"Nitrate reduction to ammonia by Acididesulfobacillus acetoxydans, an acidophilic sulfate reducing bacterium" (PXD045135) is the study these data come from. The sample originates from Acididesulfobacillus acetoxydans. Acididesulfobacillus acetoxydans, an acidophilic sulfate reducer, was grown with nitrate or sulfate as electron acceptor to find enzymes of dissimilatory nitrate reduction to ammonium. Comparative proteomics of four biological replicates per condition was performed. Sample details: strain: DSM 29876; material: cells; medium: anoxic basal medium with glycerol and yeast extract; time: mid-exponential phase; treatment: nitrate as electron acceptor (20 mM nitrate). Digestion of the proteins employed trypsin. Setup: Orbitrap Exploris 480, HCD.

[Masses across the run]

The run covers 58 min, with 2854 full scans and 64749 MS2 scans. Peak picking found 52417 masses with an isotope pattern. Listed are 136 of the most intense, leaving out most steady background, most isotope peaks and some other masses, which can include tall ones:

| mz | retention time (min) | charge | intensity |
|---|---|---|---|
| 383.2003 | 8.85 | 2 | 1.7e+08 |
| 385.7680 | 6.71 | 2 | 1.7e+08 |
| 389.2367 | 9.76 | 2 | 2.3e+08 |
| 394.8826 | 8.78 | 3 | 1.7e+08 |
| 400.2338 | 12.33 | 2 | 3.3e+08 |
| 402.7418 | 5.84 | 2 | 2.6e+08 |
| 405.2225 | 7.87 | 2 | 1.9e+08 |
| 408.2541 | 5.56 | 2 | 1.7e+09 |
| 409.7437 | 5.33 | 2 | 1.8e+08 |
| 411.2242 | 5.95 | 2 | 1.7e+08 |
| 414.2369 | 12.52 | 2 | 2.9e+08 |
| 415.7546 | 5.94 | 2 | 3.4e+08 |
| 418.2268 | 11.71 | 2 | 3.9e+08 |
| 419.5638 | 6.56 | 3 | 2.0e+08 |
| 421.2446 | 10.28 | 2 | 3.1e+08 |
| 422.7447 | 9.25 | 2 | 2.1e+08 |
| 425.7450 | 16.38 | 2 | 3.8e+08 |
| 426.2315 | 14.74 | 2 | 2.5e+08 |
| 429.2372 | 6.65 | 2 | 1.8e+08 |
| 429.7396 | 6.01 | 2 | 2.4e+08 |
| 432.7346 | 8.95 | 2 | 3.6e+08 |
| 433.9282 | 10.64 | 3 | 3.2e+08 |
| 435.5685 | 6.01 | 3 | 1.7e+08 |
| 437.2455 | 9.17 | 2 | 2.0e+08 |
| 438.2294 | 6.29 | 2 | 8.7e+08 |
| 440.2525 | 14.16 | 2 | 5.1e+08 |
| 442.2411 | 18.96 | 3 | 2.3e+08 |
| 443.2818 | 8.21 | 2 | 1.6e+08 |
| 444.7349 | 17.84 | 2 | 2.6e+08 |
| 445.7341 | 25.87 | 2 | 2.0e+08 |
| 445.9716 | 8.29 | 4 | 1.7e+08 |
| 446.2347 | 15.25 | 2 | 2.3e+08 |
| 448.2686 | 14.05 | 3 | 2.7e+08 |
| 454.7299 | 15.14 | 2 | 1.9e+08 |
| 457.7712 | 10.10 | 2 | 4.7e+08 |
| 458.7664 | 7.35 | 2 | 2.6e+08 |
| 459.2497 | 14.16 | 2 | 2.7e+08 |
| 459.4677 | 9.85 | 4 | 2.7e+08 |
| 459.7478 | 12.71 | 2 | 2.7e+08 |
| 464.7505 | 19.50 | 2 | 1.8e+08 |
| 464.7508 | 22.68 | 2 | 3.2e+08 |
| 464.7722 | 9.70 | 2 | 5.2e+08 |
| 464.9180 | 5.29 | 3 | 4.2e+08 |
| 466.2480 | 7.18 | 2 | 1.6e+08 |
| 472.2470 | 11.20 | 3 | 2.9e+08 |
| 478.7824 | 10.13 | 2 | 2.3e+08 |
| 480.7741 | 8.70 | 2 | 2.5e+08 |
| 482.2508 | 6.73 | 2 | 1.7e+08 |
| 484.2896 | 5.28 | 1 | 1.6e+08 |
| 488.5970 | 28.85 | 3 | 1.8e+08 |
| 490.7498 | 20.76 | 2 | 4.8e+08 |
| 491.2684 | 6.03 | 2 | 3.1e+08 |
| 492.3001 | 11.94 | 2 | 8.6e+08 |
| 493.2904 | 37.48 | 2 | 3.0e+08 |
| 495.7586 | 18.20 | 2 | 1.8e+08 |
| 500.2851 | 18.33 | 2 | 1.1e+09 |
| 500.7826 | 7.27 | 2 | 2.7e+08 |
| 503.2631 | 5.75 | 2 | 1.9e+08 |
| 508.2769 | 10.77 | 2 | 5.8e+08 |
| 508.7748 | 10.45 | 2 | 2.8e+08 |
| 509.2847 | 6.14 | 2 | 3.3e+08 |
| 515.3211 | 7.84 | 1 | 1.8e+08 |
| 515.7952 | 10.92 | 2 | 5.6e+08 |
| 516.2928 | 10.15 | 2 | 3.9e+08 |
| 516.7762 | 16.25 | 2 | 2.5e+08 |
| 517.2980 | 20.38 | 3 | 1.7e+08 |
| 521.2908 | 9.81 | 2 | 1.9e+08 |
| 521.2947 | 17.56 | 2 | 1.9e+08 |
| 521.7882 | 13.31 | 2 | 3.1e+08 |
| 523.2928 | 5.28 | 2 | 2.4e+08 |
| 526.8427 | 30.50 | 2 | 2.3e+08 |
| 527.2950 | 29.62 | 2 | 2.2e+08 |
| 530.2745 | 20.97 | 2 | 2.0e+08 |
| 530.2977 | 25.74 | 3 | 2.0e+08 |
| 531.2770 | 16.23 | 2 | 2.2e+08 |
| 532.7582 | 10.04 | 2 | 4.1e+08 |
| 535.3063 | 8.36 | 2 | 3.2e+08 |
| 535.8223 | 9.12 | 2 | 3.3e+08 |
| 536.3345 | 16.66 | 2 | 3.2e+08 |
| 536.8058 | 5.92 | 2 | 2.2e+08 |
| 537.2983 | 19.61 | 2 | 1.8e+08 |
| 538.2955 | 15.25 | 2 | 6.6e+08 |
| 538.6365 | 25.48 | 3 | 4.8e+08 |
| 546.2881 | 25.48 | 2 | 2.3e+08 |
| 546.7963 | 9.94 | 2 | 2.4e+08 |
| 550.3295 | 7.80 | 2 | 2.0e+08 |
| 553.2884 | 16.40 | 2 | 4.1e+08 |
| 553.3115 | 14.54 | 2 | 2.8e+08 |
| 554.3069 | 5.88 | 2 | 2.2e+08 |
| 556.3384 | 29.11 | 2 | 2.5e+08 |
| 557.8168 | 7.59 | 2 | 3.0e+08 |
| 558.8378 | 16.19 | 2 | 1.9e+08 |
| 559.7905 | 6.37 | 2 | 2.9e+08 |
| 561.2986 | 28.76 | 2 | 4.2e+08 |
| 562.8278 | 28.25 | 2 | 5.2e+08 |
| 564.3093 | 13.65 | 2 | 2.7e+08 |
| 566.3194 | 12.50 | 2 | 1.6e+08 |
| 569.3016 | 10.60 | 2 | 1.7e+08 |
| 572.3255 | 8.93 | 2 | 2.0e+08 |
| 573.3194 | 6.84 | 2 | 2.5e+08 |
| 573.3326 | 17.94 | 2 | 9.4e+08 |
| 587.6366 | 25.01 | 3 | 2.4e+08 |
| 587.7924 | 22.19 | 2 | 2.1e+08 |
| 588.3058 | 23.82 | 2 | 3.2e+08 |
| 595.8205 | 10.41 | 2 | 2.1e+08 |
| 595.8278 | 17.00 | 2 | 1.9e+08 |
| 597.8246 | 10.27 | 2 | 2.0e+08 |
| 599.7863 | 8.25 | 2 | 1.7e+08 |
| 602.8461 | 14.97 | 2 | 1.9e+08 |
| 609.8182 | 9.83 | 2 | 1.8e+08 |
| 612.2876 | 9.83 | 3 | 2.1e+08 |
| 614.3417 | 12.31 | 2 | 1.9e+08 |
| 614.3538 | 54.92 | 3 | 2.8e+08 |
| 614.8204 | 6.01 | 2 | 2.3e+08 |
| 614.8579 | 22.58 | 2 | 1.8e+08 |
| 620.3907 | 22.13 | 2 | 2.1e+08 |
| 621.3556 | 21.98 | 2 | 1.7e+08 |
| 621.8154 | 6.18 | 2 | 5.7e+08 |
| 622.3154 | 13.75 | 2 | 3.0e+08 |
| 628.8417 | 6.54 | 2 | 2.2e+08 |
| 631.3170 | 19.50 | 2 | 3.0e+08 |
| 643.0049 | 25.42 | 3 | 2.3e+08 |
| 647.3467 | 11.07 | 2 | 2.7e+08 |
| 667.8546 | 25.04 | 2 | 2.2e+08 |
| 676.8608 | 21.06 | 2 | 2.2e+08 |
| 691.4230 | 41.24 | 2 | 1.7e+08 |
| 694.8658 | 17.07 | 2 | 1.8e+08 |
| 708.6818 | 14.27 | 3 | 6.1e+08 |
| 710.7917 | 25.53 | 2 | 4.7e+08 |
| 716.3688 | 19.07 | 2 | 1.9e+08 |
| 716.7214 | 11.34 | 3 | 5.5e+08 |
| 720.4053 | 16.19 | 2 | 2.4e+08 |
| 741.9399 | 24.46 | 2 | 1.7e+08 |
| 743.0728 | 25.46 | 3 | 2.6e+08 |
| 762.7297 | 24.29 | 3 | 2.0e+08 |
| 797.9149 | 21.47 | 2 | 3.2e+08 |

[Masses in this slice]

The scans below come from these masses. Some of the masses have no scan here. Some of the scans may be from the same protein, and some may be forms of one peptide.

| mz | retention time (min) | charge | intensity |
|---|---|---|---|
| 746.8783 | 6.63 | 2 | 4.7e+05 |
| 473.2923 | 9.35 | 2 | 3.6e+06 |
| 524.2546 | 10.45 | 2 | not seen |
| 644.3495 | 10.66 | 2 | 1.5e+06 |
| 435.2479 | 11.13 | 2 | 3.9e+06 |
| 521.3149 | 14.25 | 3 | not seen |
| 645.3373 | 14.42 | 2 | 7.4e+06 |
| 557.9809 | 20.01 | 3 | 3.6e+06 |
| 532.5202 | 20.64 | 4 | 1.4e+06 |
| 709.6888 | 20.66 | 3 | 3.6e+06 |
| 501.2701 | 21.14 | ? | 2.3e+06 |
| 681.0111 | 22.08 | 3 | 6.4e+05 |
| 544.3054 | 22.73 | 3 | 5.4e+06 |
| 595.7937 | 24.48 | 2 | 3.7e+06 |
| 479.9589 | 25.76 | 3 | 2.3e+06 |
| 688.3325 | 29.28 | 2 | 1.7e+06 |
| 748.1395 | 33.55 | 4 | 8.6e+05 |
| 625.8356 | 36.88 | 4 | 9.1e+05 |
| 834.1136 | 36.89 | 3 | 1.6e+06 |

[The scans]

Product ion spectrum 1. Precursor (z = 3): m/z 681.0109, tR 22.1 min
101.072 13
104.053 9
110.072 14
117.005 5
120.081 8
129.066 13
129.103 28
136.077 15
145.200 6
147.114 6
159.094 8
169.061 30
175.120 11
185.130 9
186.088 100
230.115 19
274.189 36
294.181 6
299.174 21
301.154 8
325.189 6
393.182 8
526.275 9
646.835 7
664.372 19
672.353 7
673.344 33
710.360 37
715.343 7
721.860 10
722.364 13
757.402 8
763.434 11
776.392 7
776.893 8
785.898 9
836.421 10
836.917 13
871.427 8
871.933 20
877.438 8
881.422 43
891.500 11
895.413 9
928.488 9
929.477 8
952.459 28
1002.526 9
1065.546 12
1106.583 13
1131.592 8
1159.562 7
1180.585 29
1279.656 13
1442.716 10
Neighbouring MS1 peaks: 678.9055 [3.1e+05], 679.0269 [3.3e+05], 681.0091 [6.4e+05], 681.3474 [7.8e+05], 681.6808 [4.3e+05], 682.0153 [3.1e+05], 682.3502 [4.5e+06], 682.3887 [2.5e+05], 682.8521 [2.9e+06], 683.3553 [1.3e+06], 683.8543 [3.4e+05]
Annotation:
  175.120 y1
  274.189 y2
  526.275 y4
  710.360 y6
  881.422 y8
  952.459 y9
  1065.546 y10
  1180.585 y11
  1279.656 y12
  1442.716 y13
  721.860 y13++
  785.898 y14++
  836.421 y15++
  871.933 y16++
  928.488 y17++
  186.088 b2
  299.174 b3
  776.893 y14-H2O++
  169.061 b2-NH3
  129.066 int. AG
  185.130 int. IA
  230.115 int. TQ
  301.154 int. ATQ
  393.182 int. TQY
  101.072 Imm-Q
  110.072 Imm-H
  136.077 Imm-Y
  722.364 y13++ isotope
  836.917 y15++ isotope
What it could be:
1. GQIATQYVDLAGNPSHDVR (confident, 99%)
Protein: AIR synthase related protein, C-terminal domain (DEACI_1918, A0A8S0WNE0)

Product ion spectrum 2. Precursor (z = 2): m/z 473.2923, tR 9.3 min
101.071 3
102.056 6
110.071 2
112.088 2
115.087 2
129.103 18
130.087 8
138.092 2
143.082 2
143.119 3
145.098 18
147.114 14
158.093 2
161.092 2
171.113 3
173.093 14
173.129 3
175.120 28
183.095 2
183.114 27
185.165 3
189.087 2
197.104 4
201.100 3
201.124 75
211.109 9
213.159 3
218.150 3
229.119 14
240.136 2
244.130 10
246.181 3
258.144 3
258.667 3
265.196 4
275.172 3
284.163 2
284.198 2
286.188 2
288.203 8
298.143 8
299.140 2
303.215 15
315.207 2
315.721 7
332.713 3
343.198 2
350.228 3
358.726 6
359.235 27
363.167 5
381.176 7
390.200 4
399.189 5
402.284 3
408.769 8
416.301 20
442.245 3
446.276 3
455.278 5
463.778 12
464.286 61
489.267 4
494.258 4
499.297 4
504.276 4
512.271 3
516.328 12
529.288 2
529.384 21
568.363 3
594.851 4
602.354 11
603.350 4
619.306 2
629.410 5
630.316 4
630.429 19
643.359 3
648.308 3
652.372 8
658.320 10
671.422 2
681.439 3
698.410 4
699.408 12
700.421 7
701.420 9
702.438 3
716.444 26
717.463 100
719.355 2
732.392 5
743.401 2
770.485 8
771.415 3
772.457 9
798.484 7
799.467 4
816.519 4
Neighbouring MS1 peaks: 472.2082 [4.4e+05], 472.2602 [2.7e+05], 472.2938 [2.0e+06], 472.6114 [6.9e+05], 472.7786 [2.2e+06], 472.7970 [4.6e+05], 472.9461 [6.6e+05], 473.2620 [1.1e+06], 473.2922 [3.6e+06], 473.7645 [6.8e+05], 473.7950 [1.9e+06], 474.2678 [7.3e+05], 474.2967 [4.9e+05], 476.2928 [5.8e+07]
Annotation:
  175.120 y1
  303.215 y2
  416.301 y3
  529.384 y4
  265.196 y4++
  630.429 y5
  315.721 y5++
  717.463 y6
  359.235 y6++
  408.769 y7++
  229.119 b2
  643.359 b6
  158.093 y1-NH3
  286.188 y2-NH3
  350.228 y6-H2O++
  211.109 b2-H2O
  298.143 b3-H2O
  399.189 b4-H2O
  512.271 b5-H2O
  102.056 a1
  201.124 a2
  464.286 p-H2O++
  161.092 int. ST-CO
  189.087 int. ST
  112.088 Imm-R-NH3
What it could be:
1. EVSTLIKR (confident, 99%)
Protein: AIR synthase related protein, C-terminal domain (DEACI_1918, A0A8S0WNE0)
Another precursor seems to contribute: TAAVIVDQK, 2+, precursor 472.78. Ions: y1 147.114, b2 173.093, b3 244.130, y2 275.172, b4 343.198, y3 390.200, y4 489.267, y5 602.354, y6 701.420, y7 772.457

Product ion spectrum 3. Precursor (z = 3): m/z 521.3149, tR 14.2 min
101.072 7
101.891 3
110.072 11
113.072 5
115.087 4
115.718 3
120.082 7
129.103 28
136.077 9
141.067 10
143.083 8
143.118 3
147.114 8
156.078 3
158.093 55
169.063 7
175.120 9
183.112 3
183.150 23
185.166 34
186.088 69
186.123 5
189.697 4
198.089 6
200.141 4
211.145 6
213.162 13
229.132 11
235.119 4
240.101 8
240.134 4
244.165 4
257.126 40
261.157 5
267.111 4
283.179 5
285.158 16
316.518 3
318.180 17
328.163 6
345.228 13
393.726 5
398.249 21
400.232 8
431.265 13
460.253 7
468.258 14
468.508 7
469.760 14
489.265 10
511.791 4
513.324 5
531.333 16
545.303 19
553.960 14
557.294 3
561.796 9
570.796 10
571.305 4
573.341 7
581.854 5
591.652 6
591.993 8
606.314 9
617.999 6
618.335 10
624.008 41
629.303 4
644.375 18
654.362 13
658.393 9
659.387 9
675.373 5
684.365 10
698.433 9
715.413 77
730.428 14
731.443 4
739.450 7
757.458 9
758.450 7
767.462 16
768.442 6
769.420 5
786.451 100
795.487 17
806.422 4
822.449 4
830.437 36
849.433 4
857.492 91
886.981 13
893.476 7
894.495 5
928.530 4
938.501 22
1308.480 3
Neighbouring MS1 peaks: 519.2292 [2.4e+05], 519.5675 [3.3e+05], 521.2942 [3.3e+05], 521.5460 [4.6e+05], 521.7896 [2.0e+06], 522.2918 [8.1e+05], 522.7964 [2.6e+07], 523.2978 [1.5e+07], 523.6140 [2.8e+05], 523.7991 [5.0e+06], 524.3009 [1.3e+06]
Annotation:
  175.120 y1
  400.232 y3
  513.324 y4
  698.433 y6
  795.487 y7
  398.249 y7++
  654.362 b6
  581.854 b11++
  158.093 y1-NH3
  573.341 b11-NH3++
  101.072 Imm-Q
What it could be:
1. RPLGETLPGKLPQR (fairly confident, 90%)
Protein: AIR synthase related protein, C-terminal domain (DEACI_1918, A0A8S0WNE0)
Another precursor seems to contribute: NAAAGLNLGGGK, 2+, precursor 521.79. Ions: y1 147.114, b2 186.088, b3 257.126, y3 261.157, y4 318.180, b4 328.163, y5 431.265, y7 658.393, y8 715.413, y9 786.451, y10 857.492, y11 928.530

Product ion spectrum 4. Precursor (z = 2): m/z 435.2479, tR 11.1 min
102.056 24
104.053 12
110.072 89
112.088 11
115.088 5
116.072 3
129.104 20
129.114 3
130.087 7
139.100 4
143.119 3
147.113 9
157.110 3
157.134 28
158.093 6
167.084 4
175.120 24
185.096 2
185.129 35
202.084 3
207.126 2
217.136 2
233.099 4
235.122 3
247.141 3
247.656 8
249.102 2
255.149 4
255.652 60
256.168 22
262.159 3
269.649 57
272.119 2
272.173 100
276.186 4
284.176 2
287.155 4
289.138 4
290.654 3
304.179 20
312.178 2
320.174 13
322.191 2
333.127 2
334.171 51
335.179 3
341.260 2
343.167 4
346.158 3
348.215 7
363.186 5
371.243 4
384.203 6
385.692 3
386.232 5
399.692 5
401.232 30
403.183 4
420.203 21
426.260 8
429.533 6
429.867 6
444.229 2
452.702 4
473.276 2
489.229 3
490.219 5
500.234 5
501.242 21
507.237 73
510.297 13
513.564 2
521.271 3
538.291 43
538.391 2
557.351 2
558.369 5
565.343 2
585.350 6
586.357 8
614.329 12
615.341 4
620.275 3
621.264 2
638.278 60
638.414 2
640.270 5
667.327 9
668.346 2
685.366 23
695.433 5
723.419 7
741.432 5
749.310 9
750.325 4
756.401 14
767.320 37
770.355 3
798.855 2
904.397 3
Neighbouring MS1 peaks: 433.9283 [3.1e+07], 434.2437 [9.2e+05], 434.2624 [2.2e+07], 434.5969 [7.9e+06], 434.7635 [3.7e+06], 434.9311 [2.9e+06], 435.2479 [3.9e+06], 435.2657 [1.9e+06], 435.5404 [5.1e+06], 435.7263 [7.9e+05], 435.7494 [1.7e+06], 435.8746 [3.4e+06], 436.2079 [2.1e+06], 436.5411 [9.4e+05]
Annotation:
  175.120 y1
  272.173 y2
  501.242 y5
  614.329 y6
  685.366 y7
  756.401 y8
  185.129 b2
  256.168 b3
  157.110 y1-H2O
  158.093 y1-NH3
  255.149 y2-NH3
  668.346 y7-NH3
  157.134 a2
  112.088 Imm-R-NH3
  129.114 Imm-R
What it could be:
1. IAALGGDPR (confident, 99%)
Protein: AIR synthase related protein, C-terminal domain (DEACI_1918, A0A8S0WNE0)
Another precursor seems to contribute: RFPHEMSGGMR, 3+, precursor 435.54. Ions: b2 304.179, y3 363.186, b3 401.232, y4 420.203, y5 507.237, b4 538.291, y6 638.278, y7 767.320

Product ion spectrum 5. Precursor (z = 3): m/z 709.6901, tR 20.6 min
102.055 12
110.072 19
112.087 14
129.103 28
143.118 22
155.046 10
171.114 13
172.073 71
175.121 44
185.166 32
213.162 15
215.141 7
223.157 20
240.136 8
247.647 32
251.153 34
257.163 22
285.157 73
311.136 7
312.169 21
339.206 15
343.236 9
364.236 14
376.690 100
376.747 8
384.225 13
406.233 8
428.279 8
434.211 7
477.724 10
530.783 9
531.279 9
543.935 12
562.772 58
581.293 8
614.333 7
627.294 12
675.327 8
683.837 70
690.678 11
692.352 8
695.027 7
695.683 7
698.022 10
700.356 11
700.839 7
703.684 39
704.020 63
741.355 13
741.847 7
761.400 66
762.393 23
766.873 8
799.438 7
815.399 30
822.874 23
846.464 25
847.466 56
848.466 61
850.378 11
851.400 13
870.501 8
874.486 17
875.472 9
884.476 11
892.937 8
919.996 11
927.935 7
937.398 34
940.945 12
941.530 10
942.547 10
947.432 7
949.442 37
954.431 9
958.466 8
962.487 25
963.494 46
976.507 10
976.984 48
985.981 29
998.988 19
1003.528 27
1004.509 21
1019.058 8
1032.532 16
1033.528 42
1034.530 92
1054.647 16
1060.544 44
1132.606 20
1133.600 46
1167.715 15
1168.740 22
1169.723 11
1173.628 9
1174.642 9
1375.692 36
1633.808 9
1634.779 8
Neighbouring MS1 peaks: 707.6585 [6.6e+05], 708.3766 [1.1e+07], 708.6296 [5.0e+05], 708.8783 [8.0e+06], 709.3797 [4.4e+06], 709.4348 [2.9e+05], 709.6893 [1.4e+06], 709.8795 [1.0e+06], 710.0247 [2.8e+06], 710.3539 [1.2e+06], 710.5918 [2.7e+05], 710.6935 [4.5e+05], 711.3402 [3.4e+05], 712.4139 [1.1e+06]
Annotation:
  175.121 y1
  247.647 y3++
  312.169 y4++
  376.690 y5++
  434.211 y6++
  954.431 y7
  477.724 y7++
  562.772 y9++
  627.294 y10++
  683.837 y11++
  741.355 y12++
  822.874 y13++
  213.162 b2
  761.400 b6
  874.486 b7
  1003.528 b8
  1060.544 b9
  530.783 b9++
  1173.628 b10
  1375.692 b12
  1633.808 b14
  976.984 b16++
  850.378 y6-NH3
  937.398 y7-NH3
  675.327 y11-NH3++
  949.442 y15-NH3++
  998.988 y16-NH3++
  185.166 a2
  703.684 p-H2O+++
  704.020 p-NH3+++
  143.118 int. GI-CO
  171.114 int. GI
  102.055 Imm-E
  112.087 Imm-R-NH3
What it could be:
1. IVNRYDIEGISDEEYRR (confident, 99%)
Protein: AIR synthase related protein, C-terminal domain (DEACI_1918, A0A8S0WNE0)
Another precursor seems to contribute: GNIVADPETLATSK, 2+, precursor 708.38. Ions: b2 172.073, b3 285.157, b4 384.225, y4 406.233, y8 846.464, y10 1032.532

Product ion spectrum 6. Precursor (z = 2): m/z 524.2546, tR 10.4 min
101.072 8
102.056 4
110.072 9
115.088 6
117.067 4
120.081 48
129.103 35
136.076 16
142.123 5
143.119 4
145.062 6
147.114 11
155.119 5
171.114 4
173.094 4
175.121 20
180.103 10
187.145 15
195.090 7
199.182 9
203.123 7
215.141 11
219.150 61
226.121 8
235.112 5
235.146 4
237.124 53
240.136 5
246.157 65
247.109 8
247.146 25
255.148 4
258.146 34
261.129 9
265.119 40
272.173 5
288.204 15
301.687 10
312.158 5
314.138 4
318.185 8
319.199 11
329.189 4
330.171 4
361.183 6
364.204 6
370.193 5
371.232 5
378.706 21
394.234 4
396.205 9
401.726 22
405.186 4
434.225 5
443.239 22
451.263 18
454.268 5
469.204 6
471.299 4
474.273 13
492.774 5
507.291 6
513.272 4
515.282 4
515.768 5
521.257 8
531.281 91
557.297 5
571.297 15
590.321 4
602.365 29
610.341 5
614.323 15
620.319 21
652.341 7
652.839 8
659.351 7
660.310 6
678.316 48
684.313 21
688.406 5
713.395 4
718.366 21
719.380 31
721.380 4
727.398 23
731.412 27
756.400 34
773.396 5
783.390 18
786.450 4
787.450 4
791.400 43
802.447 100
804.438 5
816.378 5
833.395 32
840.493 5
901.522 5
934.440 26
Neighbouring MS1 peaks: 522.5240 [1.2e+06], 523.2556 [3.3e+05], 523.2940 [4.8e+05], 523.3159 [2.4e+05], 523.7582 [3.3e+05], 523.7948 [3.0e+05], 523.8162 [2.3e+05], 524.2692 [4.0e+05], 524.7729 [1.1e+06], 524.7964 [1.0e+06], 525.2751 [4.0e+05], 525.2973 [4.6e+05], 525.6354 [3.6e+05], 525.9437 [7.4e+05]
Annotation:
  175.121 y1
  521.257 y4
  261.129 y4++
  684.313 y5
  783.390 y6
  265.119 b2
  620.319 y5-CH4SO
  247.109 b2-H2O
  237.124 a2
  101.072 Imm-Q
  136.076 Imm-Y
What it could be:
1. TYVYQAM(ox)R (fairly confident, 90%)
Protein: AIR synthase related protein, C-terminal domain (DEACI_1918, A0A8S0WNE0)
Another precursor seems to contribute: FVAEKIDAR, 2+, precursor 524.80. Ions: y2 246.157, b2 247.146, b3 318.185, y3 361.183, y4 474.273, y5 602.365, b6 688.406, y6 731.412, y7 802.447, y8 901.522

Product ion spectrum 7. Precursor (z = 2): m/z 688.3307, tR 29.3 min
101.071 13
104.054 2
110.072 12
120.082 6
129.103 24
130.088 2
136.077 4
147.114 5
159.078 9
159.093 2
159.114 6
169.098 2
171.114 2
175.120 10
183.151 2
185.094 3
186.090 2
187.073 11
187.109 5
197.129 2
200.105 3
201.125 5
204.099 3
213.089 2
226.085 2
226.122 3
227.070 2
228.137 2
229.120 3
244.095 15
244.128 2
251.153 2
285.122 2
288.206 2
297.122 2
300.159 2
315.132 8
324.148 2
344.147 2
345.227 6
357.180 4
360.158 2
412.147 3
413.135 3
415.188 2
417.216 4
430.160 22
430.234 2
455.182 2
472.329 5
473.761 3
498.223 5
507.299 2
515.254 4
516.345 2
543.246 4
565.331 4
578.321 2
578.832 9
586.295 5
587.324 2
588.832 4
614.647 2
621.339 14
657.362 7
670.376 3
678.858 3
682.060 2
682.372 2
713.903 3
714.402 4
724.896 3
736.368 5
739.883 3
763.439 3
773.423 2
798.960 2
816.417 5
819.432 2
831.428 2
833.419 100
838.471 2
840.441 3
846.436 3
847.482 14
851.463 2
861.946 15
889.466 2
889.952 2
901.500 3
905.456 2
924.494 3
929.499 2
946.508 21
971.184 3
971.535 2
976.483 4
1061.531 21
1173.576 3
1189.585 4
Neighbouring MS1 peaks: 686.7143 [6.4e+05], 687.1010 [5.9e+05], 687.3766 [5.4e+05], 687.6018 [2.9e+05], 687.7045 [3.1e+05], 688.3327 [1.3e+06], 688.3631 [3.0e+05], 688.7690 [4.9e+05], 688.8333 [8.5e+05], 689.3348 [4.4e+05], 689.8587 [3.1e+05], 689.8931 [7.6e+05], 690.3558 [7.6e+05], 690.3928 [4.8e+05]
Annotation:
  175.120 y1
  288.206 y2
  345.227 y3
  621.339 y5
  736.368 y6
  833.419 y7
  417.216 y7++
  946.508 y8
  473.761 y8++
  1061.531 y9
  1189.585 y10
  187.073 b2
  315.132 b3
  430.160 b4
  543.246 b5
  586.295 y10-H2O++
  297.122 b3-H2O
  412.147 b4-H2O
  413.135 b4-NH3
  159.078 a2
  515.254 a5
  171.114 int. GL
  185.094 int. PD-CO
  200.105 int. AQ
  201.125 int. DL-CO
  213.089 int. PD
  229.120 int. DL
  244.095 int. QD
  300.159 int. EGL
  357.180 int. QDL
  360.158 int. PDF
  101.071 Imm-Q
  120.082 Imm-F
What it could be:
1. DAQDLPDFEGLR (confident, 99%)
Protein: AIR synthase related protein, C-terminal domain (DEACI_1918, A0A8S0WNE0)

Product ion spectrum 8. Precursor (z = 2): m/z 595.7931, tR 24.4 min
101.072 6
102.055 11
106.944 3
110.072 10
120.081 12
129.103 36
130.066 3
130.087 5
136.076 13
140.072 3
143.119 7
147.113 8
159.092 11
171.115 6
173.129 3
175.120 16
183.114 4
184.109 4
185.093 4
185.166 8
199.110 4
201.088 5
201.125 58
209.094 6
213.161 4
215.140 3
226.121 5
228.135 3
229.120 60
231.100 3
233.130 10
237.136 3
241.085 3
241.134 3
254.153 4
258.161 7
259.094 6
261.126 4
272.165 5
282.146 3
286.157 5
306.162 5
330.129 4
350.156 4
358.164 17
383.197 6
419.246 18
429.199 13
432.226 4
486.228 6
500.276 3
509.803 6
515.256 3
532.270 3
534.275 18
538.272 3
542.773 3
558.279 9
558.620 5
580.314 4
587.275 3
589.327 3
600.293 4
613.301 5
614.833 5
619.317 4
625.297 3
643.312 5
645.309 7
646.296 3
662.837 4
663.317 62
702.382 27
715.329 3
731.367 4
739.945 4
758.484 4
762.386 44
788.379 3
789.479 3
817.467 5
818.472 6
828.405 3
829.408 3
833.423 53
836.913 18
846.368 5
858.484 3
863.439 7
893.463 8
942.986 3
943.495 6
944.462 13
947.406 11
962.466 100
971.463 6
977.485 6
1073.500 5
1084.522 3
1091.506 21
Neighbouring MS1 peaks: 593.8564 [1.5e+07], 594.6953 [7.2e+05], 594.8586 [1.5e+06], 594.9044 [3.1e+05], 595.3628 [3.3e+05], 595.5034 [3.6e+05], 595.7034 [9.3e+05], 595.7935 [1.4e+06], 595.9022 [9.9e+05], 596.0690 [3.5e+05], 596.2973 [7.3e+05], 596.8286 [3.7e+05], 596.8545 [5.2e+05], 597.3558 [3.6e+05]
Annotation:
  175.120 y1
  306.162 y2
  419.246 y3
  534.275 y4
  663.317 y5
  762.386 y6
  833.423 y7
  962.466 y8
  1091.506 y9
  229.120 b2
  358.164 b3
  429.199 b4
  645.309 y5-H2O
  646.296 y5-NH3
  944.462 y8-H2O
  1073.500 y9-H2O
  201.125 a2
  587.275 p-NH3++
  143.119 int. AV-CO
  171.115 int. AV
  201.088 int. EA
  231.100 int. EE-CO
  241.085 int. EE-H2O
  259.094 int. EE
  330.129 int. EEA
  102.055 Imm-E
What it could be:
1. VEEAVEDLMR (confident, 99%)
Protein: AIR synthase related protein, C-terminal domain (DEACI_1918, A0A8S0WNE0)

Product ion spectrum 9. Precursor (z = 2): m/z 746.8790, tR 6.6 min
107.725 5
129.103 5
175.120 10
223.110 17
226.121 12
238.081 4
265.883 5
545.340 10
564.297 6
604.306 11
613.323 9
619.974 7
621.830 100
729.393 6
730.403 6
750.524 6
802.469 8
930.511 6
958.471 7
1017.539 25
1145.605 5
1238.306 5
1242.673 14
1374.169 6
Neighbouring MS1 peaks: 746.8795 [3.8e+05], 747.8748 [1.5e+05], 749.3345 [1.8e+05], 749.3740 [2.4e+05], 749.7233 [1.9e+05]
Annotation:
  175.120 y1
  930.511 y8
  1017.539 y9
  1145.605 y10
  621.830 y11++
  564.297 y10-H2O++
  223.110 a2
  226.121 int. PQ
What it could be:
1. SYPQSEAKEQAVR (fairly confident, 90%)
Protein: AIR synthase related protein, C-terminal domain (DEACI_1918, A0A8S0WNE0)

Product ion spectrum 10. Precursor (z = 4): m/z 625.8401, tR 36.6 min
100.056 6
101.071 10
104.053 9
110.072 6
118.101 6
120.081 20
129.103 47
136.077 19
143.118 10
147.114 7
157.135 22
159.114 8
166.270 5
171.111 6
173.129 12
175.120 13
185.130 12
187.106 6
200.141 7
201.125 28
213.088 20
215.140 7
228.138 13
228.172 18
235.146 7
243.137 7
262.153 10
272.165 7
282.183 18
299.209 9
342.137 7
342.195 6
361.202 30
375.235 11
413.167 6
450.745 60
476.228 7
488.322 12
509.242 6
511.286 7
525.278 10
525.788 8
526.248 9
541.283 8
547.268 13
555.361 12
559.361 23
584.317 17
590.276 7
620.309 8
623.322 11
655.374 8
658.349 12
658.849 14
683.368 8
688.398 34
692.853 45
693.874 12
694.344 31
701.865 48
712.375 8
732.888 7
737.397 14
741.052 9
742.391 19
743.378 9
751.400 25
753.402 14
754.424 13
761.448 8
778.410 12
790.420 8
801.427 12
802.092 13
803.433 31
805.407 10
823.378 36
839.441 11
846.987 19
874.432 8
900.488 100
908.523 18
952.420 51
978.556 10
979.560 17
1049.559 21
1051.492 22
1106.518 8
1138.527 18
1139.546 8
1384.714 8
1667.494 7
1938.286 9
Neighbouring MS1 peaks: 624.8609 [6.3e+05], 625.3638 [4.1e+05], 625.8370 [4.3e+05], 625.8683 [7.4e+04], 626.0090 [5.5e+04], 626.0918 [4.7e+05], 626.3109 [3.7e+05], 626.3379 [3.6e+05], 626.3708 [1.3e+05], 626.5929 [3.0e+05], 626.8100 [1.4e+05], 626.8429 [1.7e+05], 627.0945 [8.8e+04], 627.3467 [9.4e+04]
Annotation:
  175.120 y1
  262.153 y2
  375.235 y3
  488.322 y4
  559.361 y5
  688.398 y6
  803.433 y7
  900.488 y8
  450.745 y8++
  228.172 b2
  299.209 b3
  511.286 b5
  658.349 b12++
  701.865 b13++
  751.400 b14++
  693.874 y13-NH3++
  282.183 b3-NH3
  1384.714 b13-H2O
  692.853 b13-H2O++
  742.391 b14-H2O++
  413.167 int. PDEA
  120.081 Imm-F
  658.849 b12++ isotope
What it could be:
1. VKAPDPARDFFASVVPDEALLSR (confident, 99%)
Protein: AIR synthase related protein, C-terminal domain (DEACI_1918, A0A8S0WNE0)
Another precursor seems to contribute: LSVEEFADWR, 2+, precursor 626.31. Ions: b2 201.125, y2 361.202, y3 476.228, y4 547.268, y6 823.378, y7 952.420, y8 1051.492, y9 1138.527

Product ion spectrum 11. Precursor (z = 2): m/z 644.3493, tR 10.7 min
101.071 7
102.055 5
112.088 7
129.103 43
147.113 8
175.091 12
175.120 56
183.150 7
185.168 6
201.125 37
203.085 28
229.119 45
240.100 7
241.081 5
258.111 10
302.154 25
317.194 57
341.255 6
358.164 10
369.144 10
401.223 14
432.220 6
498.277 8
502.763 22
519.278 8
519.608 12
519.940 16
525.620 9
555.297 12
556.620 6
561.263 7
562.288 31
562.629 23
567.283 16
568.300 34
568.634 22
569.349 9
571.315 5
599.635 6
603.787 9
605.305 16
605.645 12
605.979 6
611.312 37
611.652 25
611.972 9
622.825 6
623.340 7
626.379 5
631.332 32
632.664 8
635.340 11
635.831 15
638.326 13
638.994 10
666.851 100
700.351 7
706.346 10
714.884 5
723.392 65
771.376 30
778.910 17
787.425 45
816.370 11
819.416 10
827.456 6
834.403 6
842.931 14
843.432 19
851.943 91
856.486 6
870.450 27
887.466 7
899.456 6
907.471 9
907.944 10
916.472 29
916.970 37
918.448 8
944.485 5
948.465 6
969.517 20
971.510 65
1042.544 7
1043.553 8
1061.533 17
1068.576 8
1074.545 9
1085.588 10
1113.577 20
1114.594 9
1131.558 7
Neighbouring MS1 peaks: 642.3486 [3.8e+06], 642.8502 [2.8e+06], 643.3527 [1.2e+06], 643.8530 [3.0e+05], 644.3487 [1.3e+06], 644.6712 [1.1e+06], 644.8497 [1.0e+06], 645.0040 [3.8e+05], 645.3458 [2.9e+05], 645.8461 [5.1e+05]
Annotation:
  175.120 y1
  317.194 y3
  432.220 y4
  561.263 y5
  887.466 y8
  203.085 b2
  302.154 b3
  401.223 b4
  856.486 b8
  971.510 b9
  1042.544 b10
  1113.577 b11
  700.351 y6-NH3
  771.376 y7-NH3
  870.450 y8-NH3
  969.517 y9-NH3
  1068.576 y10-NH3
  175.091 a2
  635.340 p-H2O++
  635.831 p-NH3++
  258.111 int. DAA
  102.055 Imm-E
  112.088 Imm-R-NH3
  1043.553 b10 isotope
What it could be:
1. MAVVVAREDAAR (confident, 99%)
Protein: AIR synthase related protein, C-terminal domain (DEACI_1918, A0A8S0WNE0)

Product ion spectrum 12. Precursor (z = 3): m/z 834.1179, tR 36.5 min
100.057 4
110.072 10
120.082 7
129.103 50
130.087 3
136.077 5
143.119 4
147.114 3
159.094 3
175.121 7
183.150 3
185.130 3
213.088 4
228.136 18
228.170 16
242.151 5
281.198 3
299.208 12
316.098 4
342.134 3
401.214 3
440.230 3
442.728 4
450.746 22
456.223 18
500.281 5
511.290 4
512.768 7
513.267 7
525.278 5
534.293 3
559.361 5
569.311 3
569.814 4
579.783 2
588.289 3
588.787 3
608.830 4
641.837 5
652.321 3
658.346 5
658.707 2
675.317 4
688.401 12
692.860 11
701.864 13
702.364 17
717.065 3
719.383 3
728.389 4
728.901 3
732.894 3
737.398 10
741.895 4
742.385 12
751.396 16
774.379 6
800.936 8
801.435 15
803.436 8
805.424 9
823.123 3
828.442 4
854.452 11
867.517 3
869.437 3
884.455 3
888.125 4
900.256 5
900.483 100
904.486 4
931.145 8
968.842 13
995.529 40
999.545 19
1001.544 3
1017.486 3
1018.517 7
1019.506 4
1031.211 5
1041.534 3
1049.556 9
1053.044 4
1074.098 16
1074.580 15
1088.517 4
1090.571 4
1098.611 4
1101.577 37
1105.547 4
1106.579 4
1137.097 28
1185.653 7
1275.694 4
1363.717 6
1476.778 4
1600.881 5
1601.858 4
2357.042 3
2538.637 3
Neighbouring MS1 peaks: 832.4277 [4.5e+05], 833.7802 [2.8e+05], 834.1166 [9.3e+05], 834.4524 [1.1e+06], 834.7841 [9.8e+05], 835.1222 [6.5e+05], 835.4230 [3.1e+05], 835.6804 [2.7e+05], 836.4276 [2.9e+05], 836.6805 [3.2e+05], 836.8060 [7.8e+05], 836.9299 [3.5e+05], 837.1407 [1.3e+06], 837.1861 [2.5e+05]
The same neutral mass as scan 10, at another charge and at about the same time. Shared peaks include scan 10's b13++, b14++, y1, y5, y6, y7, y8 and y8++.
Annotation:
  175.121 y1
  559.361 y5
  688.401 y6
  803.436 y7
  900.483 y8
  450.746 y8++
  999.545 y9
  500.281 y9++
  1098.611 y10
  1185.653 y11
  995.529 y18++
  1053.044 y19++
  1101.577 y20++
  1137.097 y21++
  228.170 b2
  299.208 b3
  511.290 b5
  658.346 b12++
  701.864 b13++
  751.396 b14++
  1600.881 b15
  800.936 b15++
  281.198 b3-H2O
  692.860 b13-H2O++
  742.385 b14-H2O++
  828.442 p-NH3+++
  185.130 int. AL
  213.088 int. PD
  342.134 int. PDE
  440.230 int. DPAR
  120.082 Imm-F
  702.364 b13++ isotope
What it could be:
1. VKAPDPARDFFASVVPDEALLSR (confident, 99%)
Protein: AIR synthase related protein, C-terminal domain (DEACI_1918, A0A8S0WNE0)
Another precursor seems to contribute: ERYPEVHIISGLSNVSFGLPER, 3+, precursor 833.77. Ions: y3 401.214, b5 675.317, b6 774.379, y7 805.424

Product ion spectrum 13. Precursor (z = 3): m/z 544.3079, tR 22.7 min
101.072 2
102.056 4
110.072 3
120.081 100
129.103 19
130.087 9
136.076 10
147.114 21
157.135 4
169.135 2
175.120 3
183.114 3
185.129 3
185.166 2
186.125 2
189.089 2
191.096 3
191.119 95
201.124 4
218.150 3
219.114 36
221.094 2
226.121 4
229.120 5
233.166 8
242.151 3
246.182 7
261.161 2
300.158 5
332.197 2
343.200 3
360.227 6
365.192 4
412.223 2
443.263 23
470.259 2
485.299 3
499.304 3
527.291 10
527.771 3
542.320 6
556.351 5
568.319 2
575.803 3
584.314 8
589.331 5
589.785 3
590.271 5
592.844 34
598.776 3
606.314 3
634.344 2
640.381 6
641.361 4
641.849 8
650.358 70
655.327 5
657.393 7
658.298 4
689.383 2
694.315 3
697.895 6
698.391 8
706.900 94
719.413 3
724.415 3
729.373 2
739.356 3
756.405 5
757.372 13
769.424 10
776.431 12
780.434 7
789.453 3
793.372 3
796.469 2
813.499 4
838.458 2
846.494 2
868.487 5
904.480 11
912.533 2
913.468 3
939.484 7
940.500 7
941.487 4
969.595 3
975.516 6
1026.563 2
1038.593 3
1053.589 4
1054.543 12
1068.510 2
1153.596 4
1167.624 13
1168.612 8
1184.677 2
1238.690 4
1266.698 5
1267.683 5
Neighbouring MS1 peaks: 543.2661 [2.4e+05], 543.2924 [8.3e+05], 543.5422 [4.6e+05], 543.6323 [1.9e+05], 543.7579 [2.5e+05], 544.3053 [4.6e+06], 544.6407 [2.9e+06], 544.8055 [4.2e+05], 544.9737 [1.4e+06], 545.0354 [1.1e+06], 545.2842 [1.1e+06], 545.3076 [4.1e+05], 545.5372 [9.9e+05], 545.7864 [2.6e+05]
Annotation:
  147.114 y1
  246.182 y2
  360.227 y3
  657.393 y6
  813.499 y7
  969.595 y9
  485.299 y9++
  542.320 y10++
  1184.677 y11
  592.844 y11++
  650.358 y12++
  706.900 y13++
  780.434 y14++
  219.114 b2
  332.197 b3
  129.103 y1-H2O
  130.087 y1-NH3
  343.200 y3-NH3
  796.469 y7-NH3
  641.849 y12-NH3++
  697.895 y13-H2O++
  698.391 y13-NH3++
  1054.543 b10-NH3
  527.771 b10-NH3++
  191.119 a2
  183.114 int. SI-H2O
  201.124 int. SI
  229.120 int. LD
  233.166 int. FL-CO
  261.161 int. FL
  412.223 int. PSIN
  120.081 Imm-F
What it could be:
1. AFLDTNGVRPSINVK (confident, 99%)
Protein: AIR synthase related protein, C-terminal domain (DEACI_1918, A0A8S0WNE0)
Another precursor seems to contribute: GSVHGYGVVGYLPQAK, 3+, precursor 544.63. Ions: y2 218.150, y4 443.263, y5 556.351, b7 658.298, y6 719.413, b8 757.372, y7 776.431

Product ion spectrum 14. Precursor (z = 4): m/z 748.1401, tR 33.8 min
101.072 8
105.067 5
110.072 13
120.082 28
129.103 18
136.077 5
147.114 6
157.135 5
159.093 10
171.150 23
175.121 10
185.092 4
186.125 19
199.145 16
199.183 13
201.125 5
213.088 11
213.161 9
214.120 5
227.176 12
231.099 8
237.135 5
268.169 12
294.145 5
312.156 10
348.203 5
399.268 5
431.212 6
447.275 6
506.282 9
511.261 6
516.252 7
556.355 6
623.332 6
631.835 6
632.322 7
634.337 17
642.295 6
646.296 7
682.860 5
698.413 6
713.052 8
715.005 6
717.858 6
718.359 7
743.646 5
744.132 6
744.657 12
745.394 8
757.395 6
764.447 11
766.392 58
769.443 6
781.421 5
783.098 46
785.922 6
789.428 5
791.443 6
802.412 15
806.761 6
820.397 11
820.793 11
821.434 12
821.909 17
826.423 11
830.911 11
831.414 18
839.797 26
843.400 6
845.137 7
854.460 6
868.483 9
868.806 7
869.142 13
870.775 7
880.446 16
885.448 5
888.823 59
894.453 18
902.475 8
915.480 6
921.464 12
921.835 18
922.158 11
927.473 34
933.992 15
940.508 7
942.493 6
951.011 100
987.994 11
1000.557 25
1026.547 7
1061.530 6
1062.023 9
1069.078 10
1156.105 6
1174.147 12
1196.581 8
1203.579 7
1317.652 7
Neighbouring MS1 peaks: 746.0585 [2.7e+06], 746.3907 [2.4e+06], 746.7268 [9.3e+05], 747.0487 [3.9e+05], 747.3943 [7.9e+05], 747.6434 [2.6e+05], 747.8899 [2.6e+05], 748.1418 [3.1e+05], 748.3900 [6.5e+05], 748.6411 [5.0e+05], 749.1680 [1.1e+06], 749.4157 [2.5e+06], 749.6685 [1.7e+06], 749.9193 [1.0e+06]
Annotation:
  175.121 y1
  642.295 y6
  826.423 y8
  1026.547 y10
  631.835 y12++
  717.858 y14++
  766.392 y15++
  511.261 y15+++
  830.911 y16++
  880.446 y17++
  987.994 y19++
  1061.530 y20++
  802.412 y22+++
  831.414 y23+++
  199.145 b2
  623.332 y12-NH3++
  757.395 y15-H2O++
  821.909 y16-H2O++
  268.169 b3-H2O
  171.150 a2
  743.646 p-H2O++++
  431.212 int. PWF
  101.072 Imm-Q
  110.072 Imm-H
  120.082 Imm-F
  159.093 Imm-W
  718.359 y14++ isotope
  1062.023 y20++ isotope
What it could be:
1. VVSVLSPWFSQVEPGDVHTVALSHGEGR (fairly confident, 90%)
Protein: AIR synthase related protein, C-terminal domain (DEACI_1918, A0A8S0WNE0)

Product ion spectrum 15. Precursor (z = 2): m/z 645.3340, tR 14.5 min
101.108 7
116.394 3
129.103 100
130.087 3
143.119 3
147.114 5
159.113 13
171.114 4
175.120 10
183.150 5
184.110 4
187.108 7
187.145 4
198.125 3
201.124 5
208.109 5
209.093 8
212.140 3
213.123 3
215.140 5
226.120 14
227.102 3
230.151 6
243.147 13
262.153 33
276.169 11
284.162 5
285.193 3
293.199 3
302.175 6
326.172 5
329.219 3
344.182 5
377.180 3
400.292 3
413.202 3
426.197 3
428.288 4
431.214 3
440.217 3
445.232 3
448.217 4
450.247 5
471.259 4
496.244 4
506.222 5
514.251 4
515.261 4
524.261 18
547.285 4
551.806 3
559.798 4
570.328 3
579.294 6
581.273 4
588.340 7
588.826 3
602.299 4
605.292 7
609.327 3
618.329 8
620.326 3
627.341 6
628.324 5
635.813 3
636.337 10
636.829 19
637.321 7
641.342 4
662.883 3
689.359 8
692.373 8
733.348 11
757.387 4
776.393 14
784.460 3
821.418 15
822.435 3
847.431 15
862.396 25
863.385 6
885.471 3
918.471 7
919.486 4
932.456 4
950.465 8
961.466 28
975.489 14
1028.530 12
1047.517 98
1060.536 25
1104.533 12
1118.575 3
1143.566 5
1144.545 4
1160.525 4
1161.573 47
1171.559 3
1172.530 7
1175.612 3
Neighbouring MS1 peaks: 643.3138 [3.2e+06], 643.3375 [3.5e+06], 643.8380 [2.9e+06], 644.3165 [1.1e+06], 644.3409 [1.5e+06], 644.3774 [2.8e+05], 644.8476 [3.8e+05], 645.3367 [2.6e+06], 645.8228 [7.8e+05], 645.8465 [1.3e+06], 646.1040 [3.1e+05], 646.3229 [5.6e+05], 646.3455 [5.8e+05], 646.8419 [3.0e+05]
Annotation:
  175.120 y1
  450.247 y3
  579.294 y4
  692.373 y5
  821.418 y6
  950.465 y7
  1047.517 y8
  524.261 y8++
  1161.573 y9
  243.147 b2
  932.456 y7-H2O
  515.261 y8-H2O++
  1144.545 y9-NH3
  226.120 b2-NH3
  101.108 a1
What it could be:
1. KNPEELEQFR (confident, 99%)
Protein: AIR synthase related protein, C-terminal domain (DEACI_1918, A0A8S0WNE0)
Another precursor seems to contribute: KTVVEQVEDSR, 2+, precursor 645.34. Ions: b2 230.151, y2 262.153, b3 329.219, y3 377.180, b4 428.288, y4 506.222, y5 605.292, y6 733.348, b7 784.460, y7 862.396, y8 961.466, b9 1028.530, y9 1060.536

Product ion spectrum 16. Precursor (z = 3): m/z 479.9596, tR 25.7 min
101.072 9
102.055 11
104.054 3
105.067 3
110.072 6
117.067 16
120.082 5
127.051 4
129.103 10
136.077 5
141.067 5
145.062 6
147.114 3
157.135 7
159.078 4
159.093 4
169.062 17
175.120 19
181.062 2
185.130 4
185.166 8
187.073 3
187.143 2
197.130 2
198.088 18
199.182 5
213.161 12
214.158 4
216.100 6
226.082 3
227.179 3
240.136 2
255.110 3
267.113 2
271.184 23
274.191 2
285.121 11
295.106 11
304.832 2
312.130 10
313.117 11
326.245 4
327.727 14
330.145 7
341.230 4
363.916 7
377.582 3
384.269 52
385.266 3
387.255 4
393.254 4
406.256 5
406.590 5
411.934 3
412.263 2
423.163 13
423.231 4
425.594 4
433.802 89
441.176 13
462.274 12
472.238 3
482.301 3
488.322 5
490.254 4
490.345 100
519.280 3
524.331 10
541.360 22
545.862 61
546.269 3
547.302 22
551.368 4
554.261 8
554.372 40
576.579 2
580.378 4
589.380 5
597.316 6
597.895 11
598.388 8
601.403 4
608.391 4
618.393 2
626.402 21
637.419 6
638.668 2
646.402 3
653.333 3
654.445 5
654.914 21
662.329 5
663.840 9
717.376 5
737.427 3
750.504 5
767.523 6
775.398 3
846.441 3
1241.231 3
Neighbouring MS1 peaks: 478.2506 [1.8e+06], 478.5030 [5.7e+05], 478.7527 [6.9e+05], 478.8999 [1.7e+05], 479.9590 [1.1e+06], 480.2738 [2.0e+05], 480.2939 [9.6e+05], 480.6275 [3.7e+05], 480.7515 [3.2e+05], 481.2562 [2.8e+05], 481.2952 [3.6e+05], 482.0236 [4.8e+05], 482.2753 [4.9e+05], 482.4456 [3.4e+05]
Annotation:
  175.120 y1
  541.360 y4
  271.184 y4++
  654.445 y5
  327.727 y5++
  767.523 y6
  384.269 y6++
  433.802 y7++
  490.345 y8++
  554.372 y9++
  597.895 y10++
  626.402 y11++
  654.914 y12++
  187.073 b2
  524.331 y4-NH3
  637.419 y5-NH3
  750.504 y6-NH3
  545.862 y9-NH3++
  589.380 y10-NH3++
  646.402 y12-NH3++
  169.062 b2-H2O
  226.082 b3-H2O
  313.117 b4-H2O
  441.176 b5-H2O
  554.261 b6-H2O
  653.333 b7-H2O
  102.055 a1
  159.078 a2
  216.100 a3
  117.067 int. GS-CO
  127.051 int. GS-H2O
  145.062 int. GS
  185.166 int. LV-CO
  199.182 int. LL-CO
  213.161 int. LV
  227.179 int. LL
  326.245 int. LVL
  330.145 int. GGSQ
  101.072 Imm-Q
What it could be:
1. EGGSQLVLLPLRR (confident, 99%)
Protein: AIR synthase related protein, C-terminal domain (DEACI_1918, A0A8S0WNE0)

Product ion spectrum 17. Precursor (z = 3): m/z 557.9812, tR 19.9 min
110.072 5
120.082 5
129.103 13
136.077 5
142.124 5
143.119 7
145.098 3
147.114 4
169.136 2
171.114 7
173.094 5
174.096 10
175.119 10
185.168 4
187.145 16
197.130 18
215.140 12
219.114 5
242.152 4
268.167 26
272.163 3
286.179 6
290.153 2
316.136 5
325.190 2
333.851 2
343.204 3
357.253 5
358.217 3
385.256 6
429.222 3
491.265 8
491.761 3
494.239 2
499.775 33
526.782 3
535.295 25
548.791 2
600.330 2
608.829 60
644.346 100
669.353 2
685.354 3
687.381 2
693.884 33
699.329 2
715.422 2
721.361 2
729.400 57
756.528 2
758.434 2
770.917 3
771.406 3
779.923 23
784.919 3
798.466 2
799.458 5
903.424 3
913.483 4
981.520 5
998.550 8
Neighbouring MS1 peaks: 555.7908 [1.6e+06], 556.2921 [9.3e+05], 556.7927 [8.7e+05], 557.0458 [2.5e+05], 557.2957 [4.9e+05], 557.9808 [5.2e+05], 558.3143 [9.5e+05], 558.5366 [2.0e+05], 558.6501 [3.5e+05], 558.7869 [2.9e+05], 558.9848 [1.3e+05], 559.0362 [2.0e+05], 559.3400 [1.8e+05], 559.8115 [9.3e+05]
Annotation:
  175.119 y1
  385.256 y3
  715.422 y6
  358.217 y6++
  998.550 y9
  499.775 y9++
  535.295 y10++
  608.829 y11++
  693.884 y13++
  729.400 y14++
  779.923 y15++
  215.140 b2
  286.179 b3
  644.346 b13++
  981.520 y9-NH3
  491.265 y9-NH3++
  526.782 y10-NH3++
  770.917 y15-H2O++
  771.406 y15-NH3++
  197.130 b2-H2O
  268.167 b3-H2O
  187.145 a2
  143.119 int. AV-CO
  145.098 int. TA-CO
  171.114 int. AV
  173.094 int. TA
  219.114 int. AF
  242.152 int. AVA
  272.163 int. TAV
  290.153 int. AFA
  120.082 Imm-F
What it could be:
1. ITAVAFAPGESSRPLR (confident, 99%)
Protein: AIR synthase related protein, C-terminal domain (DEACI_1918, A0A8S0WNE0)

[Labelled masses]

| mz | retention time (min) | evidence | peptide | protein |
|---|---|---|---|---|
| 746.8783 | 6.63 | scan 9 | SYPQSEAKEQAVR | AIR synthase related protein, C-terminal domain (A0A8S0WNE0) |
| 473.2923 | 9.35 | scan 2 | EVSTLIKR | AIR synthase related protein, C-terminal domain (A0A8S0WNE0) |
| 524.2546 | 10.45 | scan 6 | TYVYQAM(ox)R | AIR synthase related protein, C-terminal domain (A0A8S0WNE0) |
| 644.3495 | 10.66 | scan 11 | MAVVVAREDAAR | AIR synthase related protein, C-terminal domain (A0A8S0WNE0) |
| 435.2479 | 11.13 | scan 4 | IAALGGDPR | AIR synthase related protein, C-terminal domain (A0A8S0WNE0) |
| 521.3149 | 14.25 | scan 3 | RPLGETLPGKLPQR | AIR synthase related protein, C-terminal domain (A0A8S0WNE0) |
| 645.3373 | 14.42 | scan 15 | KNPEELEQFR | AIR synthase related protein, C-terminal domain (A0A8S0WNE0) |
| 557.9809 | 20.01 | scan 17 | ITAVAFAPGESSRPLR | AIR synthase related protein, C-terminal domain (A0A8S0WNE0) |
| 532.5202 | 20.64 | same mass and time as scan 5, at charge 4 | IVNRYDIEGISDEEYRR | AIR synthase related protein, C-terminal domain (A0A8S0WNE0) |
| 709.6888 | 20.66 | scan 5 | IVNRYDIEGISDEEYRR | AIR synthase related protein, C-terminal domain (A0A8S0WNE0) |
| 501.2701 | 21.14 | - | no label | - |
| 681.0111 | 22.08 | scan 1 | GQIATQYVDLAGNPSHDVR | AIR synthase related protein, C-terminal domain (A0A8S0WNE0) |
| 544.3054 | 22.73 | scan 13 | AFLDTNGVRPSINVK | AIR synthase related protein, C-terminal domain (A0A8S0WNE0) |
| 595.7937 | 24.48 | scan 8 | VEEAVEDLMR | AIR synthase related protein, C-terminal domain (A0A8S0WNE0) |
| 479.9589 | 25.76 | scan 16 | EGGSQLVLLPLRR | AIR synthase related protein, C-terminal domain (A0A8S0WNE0) |
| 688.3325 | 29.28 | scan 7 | DAQDLPDFEGLR | AIR synthase related protein, C-terminal domain (A0A8S0WNE0) |
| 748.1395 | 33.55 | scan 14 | VVSVLSPWFSQVEPGDVHTVALSHGEGR | AIR synthase related protein, C-terminal domain (A0A8S0WNE0) |
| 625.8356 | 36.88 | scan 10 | VKAPDPARDFFASVVPDEALLSR | AIR synthase related protein, C-terminal domain (A0A8S0WNE0) |
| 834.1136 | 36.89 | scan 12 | VKAPDPARDFFASVVPDEALLSR | AIR synthase related protein, C-terminal domain (A0A8S0WNE0) |

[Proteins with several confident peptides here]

- Scans 1, 2, 3, 4, 5, 6, 7, 8, 9, 10, 11, 12, 13, 14, 15, 16 and 17: 16 peptides of AIR synthase related protein, C-terminal domain (DEACI_1918, A0A8S0WNE0). These scans cover residues 92-108, 227-236, 288-303, 409-416, 425-438, 553-560, 608-619, 658-708, 800-808, 889-913, 1143-1152, 1206-1233 and 1248-1266 of its 1321 residues.